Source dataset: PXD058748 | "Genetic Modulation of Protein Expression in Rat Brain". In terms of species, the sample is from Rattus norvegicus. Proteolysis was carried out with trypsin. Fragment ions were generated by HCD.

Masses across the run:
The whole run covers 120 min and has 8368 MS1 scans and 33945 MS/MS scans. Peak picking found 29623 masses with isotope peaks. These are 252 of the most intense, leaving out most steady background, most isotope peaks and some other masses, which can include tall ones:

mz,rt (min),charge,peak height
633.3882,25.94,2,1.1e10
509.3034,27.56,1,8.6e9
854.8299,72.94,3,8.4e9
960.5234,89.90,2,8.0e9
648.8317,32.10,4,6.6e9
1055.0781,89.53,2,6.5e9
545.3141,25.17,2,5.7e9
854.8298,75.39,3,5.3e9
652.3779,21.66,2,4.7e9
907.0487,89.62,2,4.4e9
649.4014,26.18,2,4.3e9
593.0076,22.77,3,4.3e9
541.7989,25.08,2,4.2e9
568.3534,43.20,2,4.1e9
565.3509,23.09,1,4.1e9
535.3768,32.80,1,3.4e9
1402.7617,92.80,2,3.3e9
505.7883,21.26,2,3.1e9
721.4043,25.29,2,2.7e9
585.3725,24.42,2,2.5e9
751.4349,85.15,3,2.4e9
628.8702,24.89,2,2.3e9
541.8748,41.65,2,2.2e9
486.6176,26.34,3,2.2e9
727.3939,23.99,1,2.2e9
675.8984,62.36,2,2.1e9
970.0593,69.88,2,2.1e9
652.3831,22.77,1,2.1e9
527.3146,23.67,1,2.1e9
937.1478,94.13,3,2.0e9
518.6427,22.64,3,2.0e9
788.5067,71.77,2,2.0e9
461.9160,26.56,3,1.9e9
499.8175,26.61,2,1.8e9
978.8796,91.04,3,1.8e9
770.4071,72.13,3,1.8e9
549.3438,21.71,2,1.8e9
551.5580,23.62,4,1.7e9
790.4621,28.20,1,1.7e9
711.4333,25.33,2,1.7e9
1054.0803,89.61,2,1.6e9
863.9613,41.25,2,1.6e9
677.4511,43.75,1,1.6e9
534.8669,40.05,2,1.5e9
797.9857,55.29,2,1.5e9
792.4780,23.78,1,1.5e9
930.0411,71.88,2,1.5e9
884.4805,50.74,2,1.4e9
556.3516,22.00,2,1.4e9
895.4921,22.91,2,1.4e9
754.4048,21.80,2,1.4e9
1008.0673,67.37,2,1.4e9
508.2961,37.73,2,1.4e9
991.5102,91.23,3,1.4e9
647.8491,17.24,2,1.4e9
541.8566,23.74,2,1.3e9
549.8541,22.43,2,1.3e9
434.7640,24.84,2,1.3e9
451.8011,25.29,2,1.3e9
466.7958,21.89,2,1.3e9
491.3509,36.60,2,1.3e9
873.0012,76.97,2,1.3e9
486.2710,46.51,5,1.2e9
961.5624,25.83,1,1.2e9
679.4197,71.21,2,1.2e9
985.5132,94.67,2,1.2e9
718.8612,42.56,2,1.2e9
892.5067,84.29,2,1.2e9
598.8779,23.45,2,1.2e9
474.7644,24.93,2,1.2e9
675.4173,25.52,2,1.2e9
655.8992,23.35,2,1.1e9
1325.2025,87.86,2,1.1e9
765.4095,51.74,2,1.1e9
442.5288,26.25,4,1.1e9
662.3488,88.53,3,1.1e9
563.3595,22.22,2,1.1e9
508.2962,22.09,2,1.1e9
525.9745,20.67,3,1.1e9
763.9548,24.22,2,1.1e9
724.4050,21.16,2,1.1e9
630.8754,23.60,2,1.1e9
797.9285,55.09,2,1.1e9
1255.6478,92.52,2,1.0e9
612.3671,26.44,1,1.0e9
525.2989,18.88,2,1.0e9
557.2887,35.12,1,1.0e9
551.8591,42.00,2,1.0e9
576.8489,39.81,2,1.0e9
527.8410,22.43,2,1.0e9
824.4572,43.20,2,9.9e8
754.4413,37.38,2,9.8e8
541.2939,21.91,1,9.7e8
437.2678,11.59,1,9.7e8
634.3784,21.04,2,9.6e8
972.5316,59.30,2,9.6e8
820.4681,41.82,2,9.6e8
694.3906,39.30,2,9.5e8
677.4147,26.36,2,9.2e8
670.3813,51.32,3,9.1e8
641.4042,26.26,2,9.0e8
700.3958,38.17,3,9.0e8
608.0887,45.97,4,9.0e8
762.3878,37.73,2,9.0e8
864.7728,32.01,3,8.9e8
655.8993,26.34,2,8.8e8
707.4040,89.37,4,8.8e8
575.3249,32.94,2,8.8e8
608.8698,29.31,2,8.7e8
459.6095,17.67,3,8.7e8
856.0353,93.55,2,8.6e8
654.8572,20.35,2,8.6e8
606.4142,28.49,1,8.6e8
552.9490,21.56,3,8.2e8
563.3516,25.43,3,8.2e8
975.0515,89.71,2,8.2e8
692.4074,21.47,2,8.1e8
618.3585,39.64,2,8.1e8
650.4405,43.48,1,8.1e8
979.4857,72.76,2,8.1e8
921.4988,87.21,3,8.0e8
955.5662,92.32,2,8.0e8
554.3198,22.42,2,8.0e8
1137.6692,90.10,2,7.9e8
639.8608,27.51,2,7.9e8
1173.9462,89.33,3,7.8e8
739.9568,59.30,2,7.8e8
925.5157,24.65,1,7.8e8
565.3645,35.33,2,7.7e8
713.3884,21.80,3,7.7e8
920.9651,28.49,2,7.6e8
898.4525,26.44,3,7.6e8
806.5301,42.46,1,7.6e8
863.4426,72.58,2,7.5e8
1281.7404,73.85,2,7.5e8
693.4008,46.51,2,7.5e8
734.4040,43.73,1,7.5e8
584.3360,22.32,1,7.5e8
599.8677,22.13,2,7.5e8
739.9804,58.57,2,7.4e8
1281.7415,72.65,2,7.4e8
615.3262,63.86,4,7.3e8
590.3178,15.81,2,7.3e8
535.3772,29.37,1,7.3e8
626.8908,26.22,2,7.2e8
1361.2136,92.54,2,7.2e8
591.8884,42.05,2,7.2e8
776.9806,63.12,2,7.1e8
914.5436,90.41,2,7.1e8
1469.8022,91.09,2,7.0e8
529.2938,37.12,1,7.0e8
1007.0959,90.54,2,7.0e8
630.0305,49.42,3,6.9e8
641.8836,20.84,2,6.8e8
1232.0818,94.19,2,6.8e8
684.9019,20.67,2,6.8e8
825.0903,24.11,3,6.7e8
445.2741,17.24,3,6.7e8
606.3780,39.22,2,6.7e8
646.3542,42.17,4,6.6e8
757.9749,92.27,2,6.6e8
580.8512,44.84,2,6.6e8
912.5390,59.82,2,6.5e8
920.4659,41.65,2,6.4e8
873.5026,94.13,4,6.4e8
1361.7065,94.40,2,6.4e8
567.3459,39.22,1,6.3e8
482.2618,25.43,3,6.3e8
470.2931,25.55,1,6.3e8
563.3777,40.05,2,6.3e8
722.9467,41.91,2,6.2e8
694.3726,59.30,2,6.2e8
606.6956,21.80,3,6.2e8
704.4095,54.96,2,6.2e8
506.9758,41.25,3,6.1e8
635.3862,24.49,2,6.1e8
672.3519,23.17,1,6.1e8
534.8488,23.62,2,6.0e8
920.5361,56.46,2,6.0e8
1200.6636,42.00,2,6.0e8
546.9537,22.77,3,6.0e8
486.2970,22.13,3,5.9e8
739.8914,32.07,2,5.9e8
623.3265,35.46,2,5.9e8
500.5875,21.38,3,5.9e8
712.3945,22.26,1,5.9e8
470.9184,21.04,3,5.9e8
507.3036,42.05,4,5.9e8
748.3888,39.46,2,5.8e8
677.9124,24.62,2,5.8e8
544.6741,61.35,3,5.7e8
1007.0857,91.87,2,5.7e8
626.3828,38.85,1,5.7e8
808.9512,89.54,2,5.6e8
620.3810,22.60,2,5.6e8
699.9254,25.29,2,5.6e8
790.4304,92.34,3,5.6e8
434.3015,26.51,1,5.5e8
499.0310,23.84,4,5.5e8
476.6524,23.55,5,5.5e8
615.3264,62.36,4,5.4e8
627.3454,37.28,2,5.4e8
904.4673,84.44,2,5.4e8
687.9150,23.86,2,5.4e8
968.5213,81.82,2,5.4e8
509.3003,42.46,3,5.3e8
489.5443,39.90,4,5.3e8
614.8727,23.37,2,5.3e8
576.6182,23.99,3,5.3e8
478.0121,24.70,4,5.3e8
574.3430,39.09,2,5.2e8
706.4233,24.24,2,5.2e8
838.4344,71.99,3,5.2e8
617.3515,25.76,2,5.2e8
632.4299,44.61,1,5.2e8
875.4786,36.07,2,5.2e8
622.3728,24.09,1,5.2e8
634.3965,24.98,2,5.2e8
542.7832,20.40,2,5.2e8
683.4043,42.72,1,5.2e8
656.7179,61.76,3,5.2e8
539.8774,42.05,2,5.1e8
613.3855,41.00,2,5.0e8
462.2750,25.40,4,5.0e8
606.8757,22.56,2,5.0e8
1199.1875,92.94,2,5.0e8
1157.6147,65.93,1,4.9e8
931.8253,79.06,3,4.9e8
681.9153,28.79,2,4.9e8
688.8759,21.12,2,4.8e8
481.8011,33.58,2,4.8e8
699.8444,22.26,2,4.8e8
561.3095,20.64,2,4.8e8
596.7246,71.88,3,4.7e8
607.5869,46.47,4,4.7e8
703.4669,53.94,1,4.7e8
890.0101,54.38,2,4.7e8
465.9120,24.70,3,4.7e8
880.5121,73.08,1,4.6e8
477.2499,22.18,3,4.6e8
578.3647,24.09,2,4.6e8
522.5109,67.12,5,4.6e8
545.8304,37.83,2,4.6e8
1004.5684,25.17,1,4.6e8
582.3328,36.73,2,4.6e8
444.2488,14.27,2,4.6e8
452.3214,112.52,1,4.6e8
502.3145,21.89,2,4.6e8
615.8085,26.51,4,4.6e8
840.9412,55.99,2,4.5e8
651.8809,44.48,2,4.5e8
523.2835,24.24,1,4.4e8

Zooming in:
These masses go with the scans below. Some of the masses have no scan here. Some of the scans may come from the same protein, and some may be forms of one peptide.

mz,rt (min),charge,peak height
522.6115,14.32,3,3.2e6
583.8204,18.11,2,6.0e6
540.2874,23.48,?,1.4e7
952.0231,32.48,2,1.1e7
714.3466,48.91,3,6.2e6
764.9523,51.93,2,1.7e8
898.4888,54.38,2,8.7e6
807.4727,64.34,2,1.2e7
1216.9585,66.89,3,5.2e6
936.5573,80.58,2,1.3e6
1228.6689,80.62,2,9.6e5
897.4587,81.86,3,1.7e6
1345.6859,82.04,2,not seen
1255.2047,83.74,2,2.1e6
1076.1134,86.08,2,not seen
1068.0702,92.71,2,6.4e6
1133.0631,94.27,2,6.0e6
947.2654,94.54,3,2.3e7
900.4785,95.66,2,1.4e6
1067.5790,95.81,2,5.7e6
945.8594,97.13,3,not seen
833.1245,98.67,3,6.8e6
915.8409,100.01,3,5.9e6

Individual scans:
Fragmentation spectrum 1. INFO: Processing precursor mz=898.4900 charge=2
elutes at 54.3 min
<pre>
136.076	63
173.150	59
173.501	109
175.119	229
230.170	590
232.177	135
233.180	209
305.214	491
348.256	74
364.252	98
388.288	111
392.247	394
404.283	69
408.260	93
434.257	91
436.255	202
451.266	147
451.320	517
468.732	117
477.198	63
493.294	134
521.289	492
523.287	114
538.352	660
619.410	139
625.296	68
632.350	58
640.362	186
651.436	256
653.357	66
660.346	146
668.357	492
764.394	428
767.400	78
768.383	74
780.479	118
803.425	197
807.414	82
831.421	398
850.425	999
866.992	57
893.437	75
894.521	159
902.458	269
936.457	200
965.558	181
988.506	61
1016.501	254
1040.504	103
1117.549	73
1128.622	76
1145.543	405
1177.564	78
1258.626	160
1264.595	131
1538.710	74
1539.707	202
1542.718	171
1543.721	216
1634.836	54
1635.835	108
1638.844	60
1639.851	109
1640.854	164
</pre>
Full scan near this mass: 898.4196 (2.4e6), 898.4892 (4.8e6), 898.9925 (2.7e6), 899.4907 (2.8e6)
Shortlist:
- [TMTpro]-SEFYANEISK[TMTpro], probability 99%
Protein: Acyl-coenzyme A thioesterase 1 (Acot1, O88267)
What each peak is: 136.076: imm(Y), 305.214: tag ion, 364.252: a1, 392.247: b1, 451.320: y1, 493.294: a2, 521.289: b2, 538.352: y2, 640.362: a3, 651.436: y3, 668.357: b3, 780.479: y4, 803.425: a4, 831.421: b4, 894.521: y5, 902.458: b5, 965.558: y6, 988.506: a6, 1016.501: b6, 1117.549: a7, 1128.622: y7, 1145.543: b7, 1258.626: b8

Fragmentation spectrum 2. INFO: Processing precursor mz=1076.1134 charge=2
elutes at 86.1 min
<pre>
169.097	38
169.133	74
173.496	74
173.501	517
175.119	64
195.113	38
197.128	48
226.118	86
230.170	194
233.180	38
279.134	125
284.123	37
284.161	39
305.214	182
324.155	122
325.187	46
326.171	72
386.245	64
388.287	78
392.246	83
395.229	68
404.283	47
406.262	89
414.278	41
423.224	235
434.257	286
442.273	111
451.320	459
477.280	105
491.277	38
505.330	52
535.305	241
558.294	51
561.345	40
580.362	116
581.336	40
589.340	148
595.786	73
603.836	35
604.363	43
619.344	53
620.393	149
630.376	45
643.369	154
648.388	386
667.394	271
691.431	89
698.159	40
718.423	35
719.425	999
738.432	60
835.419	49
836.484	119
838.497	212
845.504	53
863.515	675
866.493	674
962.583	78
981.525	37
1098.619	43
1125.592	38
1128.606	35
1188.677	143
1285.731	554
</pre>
Shortlist:
- [TMTpro]-ETLAFPPEVPVSEK[TMTpro], probability 99%
Protein: non-specific serine/threonine protein kinase (Stk38l, A0ABK0LVI7)
What each peak is: 169.133: internal VP-CO, 195.113: internal PP, 197.128: internal VP, 284.161: internal PVS, 305.214: tag ion, 324.155: internal PPE, 326.171: internal PEV, 406.262: a1, 423.224: internal PPEV, 434.257: b1, 451.320: y1, 535.305: b2, 580.362: y2, 619.344: internal PPEVPV, 620.393: a3, 630.376: b3-H2O, 643.369: y9++, 648.388: b3, 667.394: y3, 691.431: a4, 719.425: b4, 838.497: a5, 845.504: y5-H2O, 863.515: y5, 866.493: b5, 962.583: y6, 1188.677: y8, 1285.731: y9

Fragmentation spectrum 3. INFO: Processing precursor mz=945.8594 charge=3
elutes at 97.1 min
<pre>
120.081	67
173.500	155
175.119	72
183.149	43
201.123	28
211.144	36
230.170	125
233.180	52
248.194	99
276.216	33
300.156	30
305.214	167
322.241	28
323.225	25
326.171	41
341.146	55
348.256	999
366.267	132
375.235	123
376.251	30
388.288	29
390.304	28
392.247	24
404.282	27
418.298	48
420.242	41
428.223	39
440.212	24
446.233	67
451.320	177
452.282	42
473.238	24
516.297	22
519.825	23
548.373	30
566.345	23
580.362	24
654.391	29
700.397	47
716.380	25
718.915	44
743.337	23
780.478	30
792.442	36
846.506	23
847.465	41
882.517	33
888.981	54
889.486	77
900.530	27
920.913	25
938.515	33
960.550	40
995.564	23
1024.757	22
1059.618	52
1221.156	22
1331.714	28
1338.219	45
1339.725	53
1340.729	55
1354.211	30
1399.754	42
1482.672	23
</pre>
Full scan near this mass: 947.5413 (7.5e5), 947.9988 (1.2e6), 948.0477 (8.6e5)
Shortlist:
- [TMTpro]-FTRPIFIQEPQDVIFPLDLSR, probability 90%
Protein: Contactin-6 (Cntn6, P97528)
What each peak is: 120.081: imm(F), 175.119: y1, 305.214: tag ion, 375.235: y3, 452.282: b1, 473.238: y4-NH3, 654.391: b8++, 700.397: y6, 718.915: b9++, 847.465: y7, 888.981: b12++, 889.486: b12++ 13C, 938.515: b13++, 960.550: y8, 1059.618: y9, 1399.754: y12

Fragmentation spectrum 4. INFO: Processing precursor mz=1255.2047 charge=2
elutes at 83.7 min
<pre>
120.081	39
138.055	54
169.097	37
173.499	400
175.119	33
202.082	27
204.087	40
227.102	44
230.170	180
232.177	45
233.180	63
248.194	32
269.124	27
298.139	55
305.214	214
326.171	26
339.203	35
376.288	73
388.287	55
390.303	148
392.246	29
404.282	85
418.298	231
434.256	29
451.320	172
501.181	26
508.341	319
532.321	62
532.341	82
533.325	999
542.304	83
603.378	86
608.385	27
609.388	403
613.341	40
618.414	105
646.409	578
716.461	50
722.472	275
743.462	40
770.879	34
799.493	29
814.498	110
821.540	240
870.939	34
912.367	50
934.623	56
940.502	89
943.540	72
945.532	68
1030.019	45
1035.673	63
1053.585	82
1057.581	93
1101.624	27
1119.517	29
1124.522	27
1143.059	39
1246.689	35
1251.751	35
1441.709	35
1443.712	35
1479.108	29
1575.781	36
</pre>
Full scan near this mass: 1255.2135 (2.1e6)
Shortlist:
- [TMTpro]-IDLPAENSNSETIVITGK[TMTpro], probability 99%
Protein: Vigilin (Hdlbp, Q9Z1A6)
What each peak is: 169.097: internal PA, 202.082: internal NS, 298.139: internal PAE, 305.214: tag ion, 326.171: internal DLP, 390.303: a1, 418.298: b1, 451.320: y1, 508.341: y2, 533.325: b2, 609.388: y3, 618.414: a3, 646.409: b3, 722.472: y4, 743.462: b4, 814.498: b5, 821.540: y5, 934.623: y6, 943.540: b6, 1035.673: y7, 1057.581: b7, 1246.689: parent-NH3++, 1251.751: y9, 1575.781: b12

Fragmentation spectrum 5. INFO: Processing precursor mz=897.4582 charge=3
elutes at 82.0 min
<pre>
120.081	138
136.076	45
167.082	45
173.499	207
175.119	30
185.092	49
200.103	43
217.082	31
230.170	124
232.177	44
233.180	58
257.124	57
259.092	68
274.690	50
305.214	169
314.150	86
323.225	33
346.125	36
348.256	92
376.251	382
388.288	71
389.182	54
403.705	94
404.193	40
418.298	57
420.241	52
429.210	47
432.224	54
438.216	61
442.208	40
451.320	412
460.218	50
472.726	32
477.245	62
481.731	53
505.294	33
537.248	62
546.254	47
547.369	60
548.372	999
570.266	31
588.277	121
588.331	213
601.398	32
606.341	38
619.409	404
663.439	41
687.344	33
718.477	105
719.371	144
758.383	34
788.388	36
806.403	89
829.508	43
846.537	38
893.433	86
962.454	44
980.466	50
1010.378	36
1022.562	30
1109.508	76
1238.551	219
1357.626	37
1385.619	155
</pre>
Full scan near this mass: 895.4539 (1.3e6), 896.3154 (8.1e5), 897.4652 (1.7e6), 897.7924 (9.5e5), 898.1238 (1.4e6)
Shortlist:
- [TMTpro]-APDMSSSEEFPSFGAQVAPK[TMTpro], probability 99%
Protein: a variant or close relative of Vigilin (Hdlbp, Q9Z1A6)
What each peak is: 120.081: imm(F), 167.082: internal PS-H2O, 185.092: internal PS, 200.103: internal AQ, 217.082: internal SE, 257.124: internal GAQ, 259.092: internal EE, 274.690: y2++, 305.214: tag ion, 346.125: internal SEE, 348.256: a1, 376.251: b1, 389.182: internal PSFG, 404.193: internal FGAQ, 451.320: y1, 460.218: internal PSFGA, 548.372: y2, 588.277: internal PSFGAQ, 588.331: b3, 601.398: y3-H2O, 619.409: y3, 718.477: y4, 719.371: b4, 788.388: b5-H2O, 806.403: b5, 829.508: y5-NH3, 846.537: y5, 893.433: b6, 962.454: b7-H2O, 980.466: b7, 1109.508: b8, 1238.551: b9, 1357.626: a10, 1385.619: b10

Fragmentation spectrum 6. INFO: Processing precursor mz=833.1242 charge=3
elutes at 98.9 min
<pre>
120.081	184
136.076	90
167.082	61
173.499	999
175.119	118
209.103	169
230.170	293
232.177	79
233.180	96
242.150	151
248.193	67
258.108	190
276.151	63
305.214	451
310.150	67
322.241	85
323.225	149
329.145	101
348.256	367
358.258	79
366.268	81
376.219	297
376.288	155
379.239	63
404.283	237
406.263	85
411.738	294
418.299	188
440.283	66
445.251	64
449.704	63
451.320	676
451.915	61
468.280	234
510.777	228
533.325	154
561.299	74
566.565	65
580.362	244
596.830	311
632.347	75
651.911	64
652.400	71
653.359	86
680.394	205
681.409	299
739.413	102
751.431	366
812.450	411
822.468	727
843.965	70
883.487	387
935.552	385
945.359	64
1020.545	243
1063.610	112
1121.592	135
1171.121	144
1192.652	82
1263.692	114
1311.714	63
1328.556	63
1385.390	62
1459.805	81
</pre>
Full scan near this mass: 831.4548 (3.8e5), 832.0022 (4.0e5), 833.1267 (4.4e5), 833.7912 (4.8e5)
Shortlist:
- [TMTpro]-VEFAALQEALTHAMTEK[TMTpro], probability 99%
Protein: Nuclear mitotic apparatus protein 1 (Numa1, F1LW91)
What each peak is: 120.081: imm(F), 209.103: internal HA, 242.150: internal LQ, 258.108: internal QE, 305.214: tag ion, 310.150: internal THA, 329.145: internal QEA, 376.288: a1, 404.283: b1, 451.320: y1, 510.777: y6++, 533.325: b2, 561.299: y7++, 580.362: y2, 652.400: a3, 653.359: y9++, 680.394: b3, 681.409: y3, 751.431: b4, 812.450: y4, 822.468: b5, 883.487: y5, 935.552: b6, 1020.545: y6, 1063.610: b7, 1121.592: y7, 1192.652: b8, 1263.692: b9, 1459.805: b11-H2O

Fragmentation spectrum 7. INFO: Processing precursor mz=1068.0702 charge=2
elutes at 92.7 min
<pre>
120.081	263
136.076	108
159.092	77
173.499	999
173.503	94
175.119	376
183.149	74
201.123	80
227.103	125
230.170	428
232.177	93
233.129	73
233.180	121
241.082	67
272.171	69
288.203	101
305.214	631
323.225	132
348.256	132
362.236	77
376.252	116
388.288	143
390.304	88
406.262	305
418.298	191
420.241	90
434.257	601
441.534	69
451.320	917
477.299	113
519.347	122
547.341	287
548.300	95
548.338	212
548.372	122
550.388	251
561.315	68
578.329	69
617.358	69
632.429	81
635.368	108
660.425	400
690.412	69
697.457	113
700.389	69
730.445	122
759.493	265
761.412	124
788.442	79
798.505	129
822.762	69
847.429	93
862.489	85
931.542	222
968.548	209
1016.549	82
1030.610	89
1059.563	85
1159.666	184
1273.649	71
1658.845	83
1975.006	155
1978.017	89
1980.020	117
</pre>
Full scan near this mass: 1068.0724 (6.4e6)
Shortlist:
- [TMTpro]-TAASINGAEVEVQSWLR, probability 99%
Protein: Stonin-2 (Ston2, D4AB66)
What each peak is: 159.092: imm(W), 175.119: y1, 288.203: y2, 305.214: tag ion, 406.262: b1, 477.299: b2, 548.338: b3, 561.315: y4, 617.358: b4-H2O, 635.368: b4, 730.445: b5-H2O, 788.442: y6, 862.489: b6, 1016.549: y8, 1059.563: parent-NH3++, 1273.649: y11, 1658.845: y15

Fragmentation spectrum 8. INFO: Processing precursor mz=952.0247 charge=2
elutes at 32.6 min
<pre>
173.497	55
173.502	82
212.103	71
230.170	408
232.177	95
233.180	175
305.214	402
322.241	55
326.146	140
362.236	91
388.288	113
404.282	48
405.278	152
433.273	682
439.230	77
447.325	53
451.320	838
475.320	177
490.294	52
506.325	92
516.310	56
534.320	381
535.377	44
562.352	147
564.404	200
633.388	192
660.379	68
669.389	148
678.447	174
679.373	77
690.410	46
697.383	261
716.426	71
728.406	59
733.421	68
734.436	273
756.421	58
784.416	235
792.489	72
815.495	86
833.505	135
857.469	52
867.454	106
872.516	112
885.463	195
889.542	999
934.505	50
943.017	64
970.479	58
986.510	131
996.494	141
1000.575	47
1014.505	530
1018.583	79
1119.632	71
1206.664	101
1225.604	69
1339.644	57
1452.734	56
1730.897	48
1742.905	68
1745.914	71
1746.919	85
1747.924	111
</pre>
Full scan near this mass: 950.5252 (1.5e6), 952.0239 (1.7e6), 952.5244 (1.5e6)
Shortlist:
- [TMTpro]-QTYSTEPNNLK[TMTpro], probability 99%
Protein: Large ribosomal subunit protein eL28 (Rpl28, P17702)
What each peak is: 212.103: internal PN, 305.214: tag ion, 326.146: internal PNN, 405.278: a1, 433.273: b1, 439.230: internal PNNL, 451.320: y1, 506.325: a2, 516.310: b2-H2O, 534.320: b2, 564.404: y2, 669.389: a3, 678.447: y3, 679.373: b3-H2O, 697.383: b3, 756.421: a4, 784.416: b4, 792.489: y4, 857.469: a5, 867.454: b5-H2O, 872.516: y5-NH3, 885.463: b5, 889.542: y5, 943.017: parent-H2O++, 986.510: a6, 996.494: b6-H2O, 1000.575: y6-H2O, 1014.505: b6, 1018.583: y6, 1119.632: y7, 1206.664: y8, 1225.604: b8, 1339.644: b9, 1452.734: b10

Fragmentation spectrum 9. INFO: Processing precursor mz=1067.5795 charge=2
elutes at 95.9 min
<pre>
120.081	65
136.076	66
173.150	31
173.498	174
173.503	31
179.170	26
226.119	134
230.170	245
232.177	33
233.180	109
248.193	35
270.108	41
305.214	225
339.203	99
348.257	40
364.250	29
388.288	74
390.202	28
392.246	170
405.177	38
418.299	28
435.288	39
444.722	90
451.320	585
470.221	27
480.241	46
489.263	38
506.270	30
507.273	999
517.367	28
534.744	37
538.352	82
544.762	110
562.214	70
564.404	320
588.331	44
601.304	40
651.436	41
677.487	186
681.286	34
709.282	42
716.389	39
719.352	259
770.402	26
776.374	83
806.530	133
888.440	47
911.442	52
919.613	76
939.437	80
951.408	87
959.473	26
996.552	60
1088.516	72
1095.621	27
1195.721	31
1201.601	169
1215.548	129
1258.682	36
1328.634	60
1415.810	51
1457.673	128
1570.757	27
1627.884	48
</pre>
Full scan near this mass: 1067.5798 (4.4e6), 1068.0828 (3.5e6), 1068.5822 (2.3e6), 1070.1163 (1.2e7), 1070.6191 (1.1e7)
Shortlist:
- [TMTpro]-SDPDGYEFLEILK[TMTpro], probability 99%
Protein: Calsequestrin-2 (Casq2, P51868)
What each peak is: 120.081: imm(F), 136.076: imm(Y), 270.108: internal PDG, 305.214: tag ion, 364.250: a1, 390.202: internal EFL, 392.246: b1, 451.320: y1, 489.263: b2-H2O, 507.273: b2, 562.214: internal PDGYE, 564.404: y2, 677.487: y3, 709.282: internal PDGYEF, 719.352: b4, 776.374: b5, 806.530: y4, 911.442: a6, 919.613: y5, 939.437: b6, 1195.721: y7, 1215.548: b8, 1328.634: b9, 1415.810: y9, 1457.673: b10, 1570.757: b11, 1627.884: y11

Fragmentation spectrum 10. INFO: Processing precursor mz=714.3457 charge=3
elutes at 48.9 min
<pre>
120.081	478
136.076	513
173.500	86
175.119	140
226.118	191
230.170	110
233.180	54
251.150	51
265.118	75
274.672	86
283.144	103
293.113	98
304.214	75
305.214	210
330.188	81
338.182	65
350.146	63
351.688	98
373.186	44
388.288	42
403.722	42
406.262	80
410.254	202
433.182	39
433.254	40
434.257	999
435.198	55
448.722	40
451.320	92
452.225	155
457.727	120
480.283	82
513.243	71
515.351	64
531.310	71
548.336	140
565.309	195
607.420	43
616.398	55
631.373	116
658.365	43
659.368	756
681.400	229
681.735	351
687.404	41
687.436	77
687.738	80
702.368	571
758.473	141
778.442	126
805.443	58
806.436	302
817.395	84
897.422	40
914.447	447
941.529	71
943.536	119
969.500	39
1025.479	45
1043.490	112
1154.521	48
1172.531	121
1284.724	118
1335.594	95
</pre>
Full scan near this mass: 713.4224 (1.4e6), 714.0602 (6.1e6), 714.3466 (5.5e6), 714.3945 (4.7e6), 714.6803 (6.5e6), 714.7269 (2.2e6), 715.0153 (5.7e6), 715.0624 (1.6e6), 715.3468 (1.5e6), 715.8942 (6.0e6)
Shortlist:
- [TMTpro]-EPQFYEEPDHLNYR, probability 99%
Protein: Regulating synaptic membrane exocytosis protein 2 (Rims2, Q9JIS1)
What each peak is: 120.081: imm(F), 136.076: imm(Y), 175.119: y1, 226.118: internal PQ, 251.150: internal HL, 265.118: internal YE-CO, 293.113: internal YE, 305.214: tag ion, 338.182: y2, 350.146: internal PDH, 351.688: y5++, 373.186: internal PQF, 406.262: a1, 434.257: b1, 435.198: y3-NH3, 448.722: y7-H2O++, 452.225: y3, 457.727: y7++, 513.243: y8-H2O++, 531.310: b2, 565.309: y4, 631.373: a3, 659.368: b3, 702.368: y5, 778.442: a4, 806.436: b4, 817.395: y6, 897.422: y7-NH3, 914.447: y7, 969.500: b5, 1025.479: y8-H2O, 1043.490: y8, 1154.521: y9-H2O, 1172.531: y9, 1335.594: y10

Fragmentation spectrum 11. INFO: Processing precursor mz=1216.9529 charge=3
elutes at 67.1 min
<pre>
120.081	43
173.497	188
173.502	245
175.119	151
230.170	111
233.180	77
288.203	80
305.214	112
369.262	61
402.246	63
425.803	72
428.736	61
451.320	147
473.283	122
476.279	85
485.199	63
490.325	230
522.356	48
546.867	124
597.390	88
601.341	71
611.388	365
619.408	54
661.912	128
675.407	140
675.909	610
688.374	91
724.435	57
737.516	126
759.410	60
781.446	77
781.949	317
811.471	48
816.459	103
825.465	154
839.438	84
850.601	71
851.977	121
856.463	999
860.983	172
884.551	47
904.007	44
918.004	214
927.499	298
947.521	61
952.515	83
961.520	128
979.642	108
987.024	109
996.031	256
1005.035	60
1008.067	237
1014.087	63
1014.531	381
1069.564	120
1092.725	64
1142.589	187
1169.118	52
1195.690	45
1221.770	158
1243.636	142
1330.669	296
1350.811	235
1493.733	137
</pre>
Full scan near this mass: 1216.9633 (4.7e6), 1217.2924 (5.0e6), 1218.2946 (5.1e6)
Shortlist:
- [TMTpro]-K[TMTpro]LELEEPDSANSSFYSTQSAPASQANLR, probability 99%
Protein: Nuclear mitotic apparatus protein 1 (Numa1, F1LW91)
What each peak is: 120.081: imm(F), 175.119: y1, 288.203: y2, 305.214: tag ion, 369.262: b1++, 402.246: y3, 425.803: b2++, 428.736: y8++, 473.283: y4, 485.199: internal SSFY, 490.325: b3++, 546.867: b4++, 601.341: y5, 611.388: b5++, 675.909: b6++, 688.374: y6, 724.435: b7++, 737.516: b1, 759.410: y7, 781.949: b8++, 816.459: b9-H2O++, 825.465: b9++, 839.438: y8-NH3, 850.601: b2, 851.977: b10-H2O++, 856.463: y8, 860.983: b10++, 918.004: b11++, 927.499: y9, 952.515: b12-H2O++, 961.520: b12++, 979.642: b3, 996.031: b13-H2O++, 1005.035: b13++, 1014.531: y10, 1069.564: b14-H2O++, 1092.725: b4, 1142.589: y11, 1221.770: b5, 1243.636: y12, 1330.669: y13, 1350.811: b6, 1493.733: y14

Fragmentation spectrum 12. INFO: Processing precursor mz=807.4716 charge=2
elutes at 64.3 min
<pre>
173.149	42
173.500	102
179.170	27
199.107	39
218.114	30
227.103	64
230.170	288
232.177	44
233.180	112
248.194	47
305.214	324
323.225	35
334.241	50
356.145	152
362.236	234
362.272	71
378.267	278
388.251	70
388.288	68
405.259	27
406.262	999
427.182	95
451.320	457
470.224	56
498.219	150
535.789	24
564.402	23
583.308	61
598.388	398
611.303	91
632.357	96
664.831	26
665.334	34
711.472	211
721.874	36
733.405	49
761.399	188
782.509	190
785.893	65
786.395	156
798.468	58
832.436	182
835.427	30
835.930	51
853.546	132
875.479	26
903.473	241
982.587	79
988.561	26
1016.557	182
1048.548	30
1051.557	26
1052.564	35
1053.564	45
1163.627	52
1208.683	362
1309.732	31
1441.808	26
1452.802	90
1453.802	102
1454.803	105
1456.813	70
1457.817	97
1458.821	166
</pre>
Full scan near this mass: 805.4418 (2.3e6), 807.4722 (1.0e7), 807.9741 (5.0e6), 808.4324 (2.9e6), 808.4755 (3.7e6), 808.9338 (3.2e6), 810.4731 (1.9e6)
Shortlist:
- [TMTpro]-TPEEAALFK[TMTpro], probability 99%
Protein: E3 SUMO-protein ligase RanBP2 (Ranbp2, A0A8I5YC36)
What each peak is: 199.107: internal PE-CO, 227.103: internal PE, 305.214: tag ion, 356.145: internal PEE, 378.267: a1, 406.262: b1, 427.182: internal PEEA, 451.320: y1, 498.219: internal PEEAA, 598.388: y2, 611.303: internal PEEAAL, 632.357: b3, 711.472: y3, 733.405: a4, 761.399: b4, 782.509: y4, 798.468: parent-H2O++, 832.436: b5, 853.546: y5, 875.479: a6, 903.473: b6, 982.587: y6, 988.561: a7, 1016.557: b7, 1163.627: b8, 1208.683: y8

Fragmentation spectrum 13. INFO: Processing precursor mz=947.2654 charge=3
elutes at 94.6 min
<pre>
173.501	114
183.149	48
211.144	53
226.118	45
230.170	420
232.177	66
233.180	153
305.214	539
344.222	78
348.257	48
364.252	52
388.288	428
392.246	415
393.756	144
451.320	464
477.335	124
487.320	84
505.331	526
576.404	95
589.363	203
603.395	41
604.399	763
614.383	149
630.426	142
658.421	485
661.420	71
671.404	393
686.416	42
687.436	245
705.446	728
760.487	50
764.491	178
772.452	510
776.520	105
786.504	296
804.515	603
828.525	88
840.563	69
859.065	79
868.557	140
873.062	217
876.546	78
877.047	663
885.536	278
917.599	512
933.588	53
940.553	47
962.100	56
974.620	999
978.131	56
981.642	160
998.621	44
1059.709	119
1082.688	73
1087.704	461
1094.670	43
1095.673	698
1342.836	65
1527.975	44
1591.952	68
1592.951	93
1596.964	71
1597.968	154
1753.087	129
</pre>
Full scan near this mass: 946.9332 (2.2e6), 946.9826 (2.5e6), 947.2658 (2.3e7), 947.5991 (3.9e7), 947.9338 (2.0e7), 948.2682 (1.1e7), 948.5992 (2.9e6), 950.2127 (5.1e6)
Shortlist:
- [TMTpro]-SLVTVLGIPQK[TMTpro]PIITGYK[TMTpro], probability 99%
Protein: Cell adhesion molecule 3 (Cadm3, Q1WIM3)
What each peak is: 183.149: internal IP-CO, 211.144: internal IP, 226.118: internal PQ, 305.214: tag ion, 364.252: a1, 392.246: b1, 451.320: y1, 477.335: a2, 487.320: b2-H2O, 505.331: b2, 576.404: a3, 604.399: b3, 614.383: y2, 658.421: internal PQK[TMTpro], 671.404: y3, 687.436: b4-H2O, 705.446: b4, 764.491: y8++, 772.452: y4, 776.520: a5, 786.504: b5-H2O, 804.515: b5, 828.525: y9++, 868.557: internal PQK[TMTpro]PI, 873.062: b11++, 877.047: y10++, 885.536: y5, 917.599: b6, 933.588: y11++, 962.100: y12++, 974.620: b7, 978.131: b13++, 981.642: internal PQK[TMTpro]PII, 998.621: y6, 1059.709: a8, 1087.704: b8, 1095.673: y7, 1527.975: y8, 1753.087: y10

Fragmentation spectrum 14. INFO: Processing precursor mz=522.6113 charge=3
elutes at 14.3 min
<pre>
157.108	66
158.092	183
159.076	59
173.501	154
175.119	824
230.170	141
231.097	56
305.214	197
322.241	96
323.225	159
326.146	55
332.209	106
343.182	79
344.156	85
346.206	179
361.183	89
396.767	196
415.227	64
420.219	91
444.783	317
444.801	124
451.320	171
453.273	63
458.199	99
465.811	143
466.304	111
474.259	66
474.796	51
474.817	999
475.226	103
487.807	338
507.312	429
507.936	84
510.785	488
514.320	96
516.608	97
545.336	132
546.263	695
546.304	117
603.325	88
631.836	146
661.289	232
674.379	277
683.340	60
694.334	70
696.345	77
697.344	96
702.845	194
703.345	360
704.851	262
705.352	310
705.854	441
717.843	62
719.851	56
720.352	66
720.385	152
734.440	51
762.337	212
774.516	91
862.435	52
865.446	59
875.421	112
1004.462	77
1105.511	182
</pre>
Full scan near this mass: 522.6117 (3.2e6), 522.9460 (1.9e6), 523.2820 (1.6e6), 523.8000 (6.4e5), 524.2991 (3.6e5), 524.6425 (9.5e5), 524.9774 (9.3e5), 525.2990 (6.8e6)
Shortlist:
- [TMTpro]-RTELTDANGER, probability 99%
Protein: Disco-interacting protein 2 homolog C (Dip2c, D3ZZB0)
What each peak is: 157.108: y1-H2O, 158.092: y1-NH3, 175.119: y1, 231.097: internal TE, 305.214: tag ion, 344.156: y3-NH3, 346.206: b3++, 361.183: y3, 453.273: b5++, 458.199: y4-NH3, 475.226: y4, 510.785: b6++, 516.608: parent-H2O+++, 545.336: b2-NH3, 546.263: y5, 546.304: b7++, 603.325: b8++, 631.836: b9++, 661.289: y6, 674.379: b3-NH3, 762.337: y7, 875.421: y8, 1004.462: y9, 1105.511: y10

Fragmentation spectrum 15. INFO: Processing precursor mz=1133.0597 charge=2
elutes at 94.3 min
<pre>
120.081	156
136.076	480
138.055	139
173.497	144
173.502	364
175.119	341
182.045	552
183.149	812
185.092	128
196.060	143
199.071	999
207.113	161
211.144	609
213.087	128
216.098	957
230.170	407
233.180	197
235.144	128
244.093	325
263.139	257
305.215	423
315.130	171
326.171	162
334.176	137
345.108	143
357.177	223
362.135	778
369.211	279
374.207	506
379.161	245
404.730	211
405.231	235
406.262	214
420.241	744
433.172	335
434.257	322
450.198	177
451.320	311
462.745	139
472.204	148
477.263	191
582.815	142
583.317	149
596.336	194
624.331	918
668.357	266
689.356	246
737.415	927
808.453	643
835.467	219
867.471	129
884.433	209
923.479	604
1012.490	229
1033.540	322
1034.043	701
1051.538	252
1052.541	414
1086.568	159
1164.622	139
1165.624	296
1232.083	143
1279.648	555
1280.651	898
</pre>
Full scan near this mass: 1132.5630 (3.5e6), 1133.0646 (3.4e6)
Shortlist:
- [TMTpro]-DGFLADQLDPIYVAYNM[Oxidation], probability 80%
- [TMTpro]-DGFLADQLDP[Oxidation]IYVAYNM, probability 15%
The site of the modification is ambiguous.
Protein: Disco-interacting protein 2 homolog C (Dip2c, D3ZZB0)
What each peak is, assuming the first: 120.081: imm(F), 136.076: imm(Y), 216.098: y2-CH4SO, 305.215: tag ion, 315.130: internal ADQ, 326.171: internal LDP, 334.176: internal YVA, 357.177: internal DQL, 374.207: internal PIY, 379.161: y3-CH4SO, 420.241: b1, 450.198: y4-CH4SO, 472.204: internal DQLD, 477.263: b2, 596.336: a3, 624.331: b3, 737.415: b4, 808.453: b5, 923.479: b6, 1051.538: b7, 1164.622: b8, 1279.648: b9

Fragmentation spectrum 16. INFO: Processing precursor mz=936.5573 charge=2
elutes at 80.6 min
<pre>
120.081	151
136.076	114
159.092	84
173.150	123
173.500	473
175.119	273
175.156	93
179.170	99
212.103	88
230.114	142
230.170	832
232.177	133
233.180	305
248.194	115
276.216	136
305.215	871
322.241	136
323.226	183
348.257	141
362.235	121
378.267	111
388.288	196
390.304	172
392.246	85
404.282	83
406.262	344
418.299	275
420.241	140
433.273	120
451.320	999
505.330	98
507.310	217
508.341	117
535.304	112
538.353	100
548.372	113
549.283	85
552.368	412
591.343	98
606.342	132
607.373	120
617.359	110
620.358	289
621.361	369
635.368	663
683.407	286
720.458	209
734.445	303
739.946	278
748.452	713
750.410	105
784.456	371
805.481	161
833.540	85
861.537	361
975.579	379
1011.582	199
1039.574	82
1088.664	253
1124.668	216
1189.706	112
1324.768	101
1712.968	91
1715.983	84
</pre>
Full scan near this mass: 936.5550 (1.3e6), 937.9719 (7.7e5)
Shortlist:
- [TMTpro]-TTQIINITMTK[TMTpro], probability 99%
Protein: Nuclear mitotic apparatus protein 1 (Numa1, F1LW91)
What each peak is: 212.103: internal TQ-H2O, 230.114: internal TQ, 305.215: tag ion, 378.267: a1, 406.262: b1, 451.320: y1, 507.310: b2, 552.368: y2, 607.373: a3, 617.359: b3-H2O, 635.368: b3, 683.407: y3, 720.458: a4, 748.452: b4, 784.456: y4, 833.540: a5, 861.537: b5, 975.579: b6, 1011.582: y6, 1088.664: b7, 1124.668: y7, 1189.706: b8

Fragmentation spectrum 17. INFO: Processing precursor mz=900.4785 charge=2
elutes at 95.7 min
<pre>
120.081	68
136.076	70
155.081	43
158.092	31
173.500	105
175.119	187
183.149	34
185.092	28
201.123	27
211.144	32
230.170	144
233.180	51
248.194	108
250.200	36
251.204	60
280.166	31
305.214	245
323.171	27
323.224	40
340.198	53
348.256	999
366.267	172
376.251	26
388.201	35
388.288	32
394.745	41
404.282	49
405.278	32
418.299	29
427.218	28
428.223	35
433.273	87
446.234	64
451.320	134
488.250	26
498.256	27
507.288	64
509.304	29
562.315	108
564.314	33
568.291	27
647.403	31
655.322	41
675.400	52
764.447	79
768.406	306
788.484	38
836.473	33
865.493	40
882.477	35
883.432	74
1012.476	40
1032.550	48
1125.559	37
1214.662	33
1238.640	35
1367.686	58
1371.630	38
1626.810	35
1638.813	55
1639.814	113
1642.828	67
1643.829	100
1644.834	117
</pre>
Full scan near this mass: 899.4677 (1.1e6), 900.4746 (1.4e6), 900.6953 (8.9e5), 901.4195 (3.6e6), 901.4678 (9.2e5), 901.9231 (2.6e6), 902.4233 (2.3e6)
Shortlist:
- [TMTpro]-QEIIEDLSYMVR, probability 99%
Protein: Protein argonaute-1 (Ago1, A0A8I5Y871)
What each peak is: 136.076: imm(Y), 158.092: y1-NH3, 175.119: y1, 305.214: tag ion, 388.201: y3-NH3, 405.278: a1, 433.273: b1, 562.315: b2, 568.291: y4, 647.403: a3, 655.322: y5, 675.400: b3, 768.406: y6, 788.484: b4, 883.432: y7, 1012.476: y8, 1032.550: b6, 1125.559: y9, 1214.662: b8-H2O, 1238.640: y10, 1367.686: y11

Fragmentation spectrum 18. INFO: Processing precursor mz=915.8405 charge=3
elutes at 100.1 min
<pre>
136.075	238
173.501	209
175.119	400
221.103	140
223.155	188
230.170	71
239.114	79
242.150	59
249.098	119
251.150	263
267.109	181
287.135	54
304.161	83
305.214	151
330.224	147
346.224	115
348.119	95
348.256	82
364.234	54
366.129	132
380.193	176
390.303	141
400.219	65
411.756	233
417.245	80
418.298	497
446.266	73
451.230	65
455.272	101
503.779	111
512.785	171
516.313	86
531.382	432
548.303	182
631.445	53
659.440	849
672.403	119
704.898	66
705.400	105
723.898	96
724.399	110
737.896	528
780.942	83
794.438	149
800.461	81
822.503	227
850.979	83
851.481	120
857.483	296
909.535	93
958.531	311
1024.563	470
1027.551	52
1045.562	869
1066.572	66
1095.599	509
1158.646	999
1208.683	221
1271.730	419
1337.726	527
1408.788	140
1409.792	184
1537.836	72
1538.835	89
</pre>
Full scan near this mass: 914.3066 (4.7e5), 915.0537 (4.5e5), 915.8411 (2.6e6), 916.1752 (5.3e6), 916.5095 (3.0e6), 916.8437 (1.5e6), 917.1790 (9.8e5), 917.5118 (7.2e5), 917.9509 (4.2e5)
Shortlist:
- [TMTpro]-LLQYSDALEHLLSTGQGVVLER, probability 99%
Protein: NADH dehydrogenase [ubiquinone] 1 alpha subcomplex subunit 10, mitochondrial (Ndufa10, Q561S0)
What each peak is: 136.075: imm(Y), 175.119: y1, 223.155: internal HL-CO, 239.114: internal EH-CO, 242.150: internal LQ, 249.098: internal EH-H2O, 251.150: internal HL, 267.109: internal EH, 287.135: y2-NH3, 304.161: y2, 305.214: tag ion, 348.119: internal YSD-H2O, 364.234: internal HLL, 366.129: internal YSD, 380.193: internal LEH, 390.303: a1, 400.219: y3-NH3, 417.245: y3, 418.298: b1, 451.230: internal ALEH, 516.313: y4, 531.382: b2, 631.445: a3, 659.440: b3, 672.403: y6, 704.898: y13++, 705.400: y13++ 13C, 737.896: b10++, 794.438: b11++, 800.461: y7, 822.503: b4, 850.979: b12++, 851.481: b12++ 13C, 857.483: y8, 909.535: b5, 958.531: y9, 1024.563: b6, 1027.551: y10-H2O, 1045.562: y10, 1095.599: b7, 1158.646: y11, 1208.683: b8, 1271.730: y12, 1337.726: b9, 1408.788: y13, 1409.792: y13 13C, 1537.836: y14, 1538.835: y14 13C

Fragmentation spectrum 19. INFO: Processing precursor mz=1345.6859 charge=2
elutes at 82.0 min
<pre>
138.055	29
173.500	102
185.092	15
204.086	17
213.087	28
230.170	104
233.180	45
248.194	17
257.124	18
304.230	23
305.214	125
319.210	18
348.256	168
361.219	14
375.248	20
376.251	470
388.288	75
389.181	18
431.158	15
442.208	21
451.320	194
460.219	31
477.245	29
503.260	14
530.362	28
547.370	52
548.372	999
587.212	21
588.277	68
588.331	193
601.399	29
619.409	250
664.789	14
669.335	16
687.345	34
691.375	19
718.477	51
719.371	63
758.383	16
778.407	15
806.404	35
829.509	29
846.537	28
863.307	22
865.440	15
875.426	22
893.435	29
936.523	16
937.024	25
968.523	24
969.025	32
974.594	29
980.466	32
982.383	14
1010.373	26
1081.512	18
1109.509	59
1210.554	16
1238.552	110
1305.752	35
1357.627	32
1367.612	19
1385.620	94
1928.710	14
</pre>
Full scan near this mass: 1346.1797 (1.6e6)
The same neutral mass as scan 5, at another charge and at about the same time. The peaks in common include scan 5's b8, b9, b10, y1, y2, y3, y4 and y5.
Shortlist:
- [TMTpro]-APDMSSSEEFPSFGAQVAPK[TMTpro], probability 99%
Protein: a variant or close relative of Vigilin (Hdlbp, Q9Z1A6)
What each peak is: 185.092: internal PS, 213.087: internal PD, 257.124: internal GAQ, 305.214: tag ion, 348.256: a1, 376.251: b1, 389.181: internal PSFG, 431.158: internal PDMS, 451.320: y1, 460.219: internal PSFGA, 530.362: y2-H2O, 548.372: y2, 588.277: internal PSFGAQ, 588.331: b3, 601.399: y3-H2O, 619.409: y3, 691.375: a4, 718.477: y4, 719.371: b4, 778.407: a5, 806.404: b5, 829.509: y5-NH3, 846.537: y5, 865.440: a6, 875.426: b6-H2O, 893.435: b6, 974.594: y7, 980.466: b7, 1081.512: a8, 1109.509: b8, 1210.554: a9, 1238.552: b9, 1305.752: y10, 1357.627: a10, 1367.612: b10-H2O, 1385.620: b10

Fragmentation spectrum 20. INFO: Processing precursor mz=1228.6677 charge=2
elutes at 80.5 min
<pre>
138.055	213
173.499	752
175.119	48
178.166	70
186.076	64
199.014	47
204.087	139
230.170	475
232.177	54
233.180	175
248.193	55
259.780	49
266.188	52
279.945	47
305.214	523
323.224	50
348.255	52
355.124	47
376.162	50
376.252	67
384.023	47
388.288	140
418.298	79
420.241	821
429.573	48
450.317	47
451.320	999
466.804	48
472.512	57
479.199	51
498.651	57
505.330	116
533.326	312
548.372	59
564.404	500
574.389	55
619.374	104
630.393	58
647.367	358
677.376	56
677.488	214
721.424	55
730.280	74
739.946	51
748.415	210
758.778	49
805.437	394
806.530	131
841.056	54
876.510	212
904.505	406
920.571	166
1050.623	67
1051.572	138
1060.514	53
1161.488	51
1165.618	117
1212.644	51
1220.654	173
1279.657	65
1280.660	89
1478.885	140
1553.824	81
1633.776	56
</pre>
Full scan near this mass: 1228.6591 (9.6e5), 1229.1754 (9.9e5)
Shortlist:
- [TMTpro]-DLNTGVFNNQENEILK[TMTpro], probability 99%
Protein: Potassium/sodium hyperpolarization-activated cyclic nucleotide-gated channel 1 (Hcn1, Q9JKB0)
What each peak is: 305.214: tag ion, 376.162: internal FNN, 420.241: b1, 451.320: y1, 505.330: a2, 533.326: b2, 564.404: y2, 619.374: a3, 647.367: b3, 677.488: y3, 748.415: b4, 805.437: b5, 806.530: y4, 876.510: a6, 904.505: b6, 920.571: y5, 1051.572: b7, 1165.618: b8, 1279.657: b9, 1280.660: b9 13C, 1633.776: b12-NH3

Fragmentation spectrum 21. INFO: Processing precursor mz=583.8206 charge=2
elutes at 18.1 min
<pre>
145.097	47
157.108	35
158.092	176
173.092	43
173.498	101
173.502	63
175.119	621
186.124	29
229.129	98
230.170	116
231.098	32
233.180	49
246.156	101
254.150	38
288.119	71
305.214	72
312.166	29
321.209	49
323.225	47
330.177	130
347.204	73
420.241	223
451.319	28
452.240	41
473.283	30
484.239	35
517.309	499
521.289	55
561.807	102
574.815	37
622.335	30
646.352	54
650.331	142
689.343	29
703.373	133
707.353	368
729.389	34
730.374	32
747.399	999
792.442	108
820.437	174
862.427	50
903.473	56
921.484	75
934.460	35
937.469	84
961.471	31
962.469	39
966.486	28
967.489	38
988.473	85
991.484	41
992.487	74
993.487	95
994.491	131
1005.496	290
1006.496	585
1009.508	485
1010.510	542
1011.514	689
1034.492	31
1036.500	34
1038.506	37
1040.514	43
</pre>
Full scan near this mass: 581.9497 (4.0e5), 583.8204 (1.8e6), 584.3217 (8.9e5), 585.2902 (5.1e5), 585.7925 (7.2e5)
Shortlist:
- [TMTpro]-DTEGLTAR, probability 99%
Protein: Integrator complex subunit 4 (Ints4, A0ABK0LSN0)
What each peak is: 145.097: internal TA-CO, 157.108: y1-H2O, 158.092: y1-NH3, 173.092: internal TA, 175.119: y1, 229.129: y2-NH3, 231.098: internal TE, 246.156: y2, 288.119: internal TEG, 305.214: tag ion, 330.177: y3-NH3, 347.204: y3, 420.241: b1, 517.309: y5, 521.289: b2, 574.815: parent-H2O++, 622.335: a3, 646.352: y6, 650.331: b3, 689.343: b4-H2O, 707.353: b4, 729.389: y7-H2O, 730.374: y7-NH3, 747.399: y7, 792.442: a5, 820.437: b5, 903.473: b6-H2O, 921.484: b6

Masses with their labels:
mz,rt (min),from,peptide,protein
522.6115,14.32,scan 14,[TMTpro]-RTELTDANGER,Dip2c
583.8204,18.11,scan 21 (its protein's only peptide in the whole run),[TMTpro]-DTEGLTAR,Ints4 (rests on one peptide)
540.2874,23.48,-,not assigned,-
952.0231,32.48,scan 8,[TMTpro]-QTYSTEPNNLK[TMTpro],Rpl28
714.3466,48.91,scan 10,[TMTpro]-EPQFYEEPDHLNYR,Rims2
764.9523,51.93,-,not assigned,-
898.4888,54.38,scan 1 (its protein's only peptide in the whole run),[TMTpro]-SEFYANEISK[TMTpro],Acot1 (rests on one peptide)
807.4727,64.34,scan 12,[TMTpro]-TPEEAALFK[TMTpro],Ranbp2
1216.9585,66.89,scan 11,[TMTpro]-K[TMTpro]LELEEPDSANSSFYSTQSAPASQANLR,Numa1
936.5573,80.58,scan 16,[TMTpro]-TTQIINITMTK[TMTpro],Numa1
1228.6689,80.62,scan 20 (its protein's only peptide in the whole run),[TMTpro]-DLNTGVFNNQENEILK[TMTpro],Hcn1 (rests on one peptide)
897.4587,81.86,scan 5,[TMTpro]-APDMSSSEEFPSFGAQVAPK[TMTpro],a variant or close relative of Hdlbp
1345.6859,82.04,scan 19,[TMTpro]-APDMSSSEEFPSFGAQVAPK[TMTpro],a variant or close relative of Hdlbp
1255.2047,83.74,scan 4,[TMTpro]-IDLPAENSNSETIVITGK[TMTpro],Hdlbp
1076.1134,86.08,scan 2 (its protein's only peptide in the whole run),[TMTpro]-ETLAFPPEVPVSEK[TMTpro],Stk38l (rests on one peptide)
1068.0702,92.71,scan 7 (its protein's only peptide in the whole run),[TMTpro]-TAASINGAEVEVQSWLR,Ston2 (rests on one peptide)
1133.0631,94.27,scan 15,[TMTpro]-DGFLADQLDPIYVAYNM[Oxidation] (site uncertain),Dip2c
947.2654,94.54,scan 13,[TMTpro]-SLVTVLGIPQK[TMTpro]PIITGYK[TMTpro],Cadm3
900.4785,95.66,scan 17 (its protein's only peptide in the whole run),[TMTpro]-QEIIEDLSYMVR,Ago1 (rests on one peptide)
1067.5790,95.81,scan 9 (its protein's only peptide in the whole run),[TMTpro]-SDPDGYEFLEILK[TMTpro],Casq2 (rests on one peptide)
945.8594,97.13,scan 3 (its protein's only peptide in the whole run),[TMTpro]-FTRPIFIQEPQDVIFPLDLSR,Cntn6 (rests on one peptide)
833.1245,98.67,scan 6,[TMTpro]-VEFAALQEALTHAMTEK[TMTpro],Numa1
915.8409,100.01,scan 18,[TMTpro]-LLQYSDALEHLLSTGQGVVLER,Ndufa10

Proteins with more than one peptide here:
- Scans 4, 5 and 19: 2 peptides of Vigilin (Hdlbp, Q9Z1A6) or of its close relatives.
- Scans 6, 11 and 16: 3 peptides of Nuclear mitotic apparatus protein 1 (Numa1, F1LW91). These scans cover residues 1030-1046 and 1805-1843 of its 2106 residues.
- Scans 14 and 15: 2 peptides of Disco-interacting protein 2 homolog C (Dip2c, D3ZZB0). These scans cover residues 1483-1493 and 1600-1616 of its 1616 residues.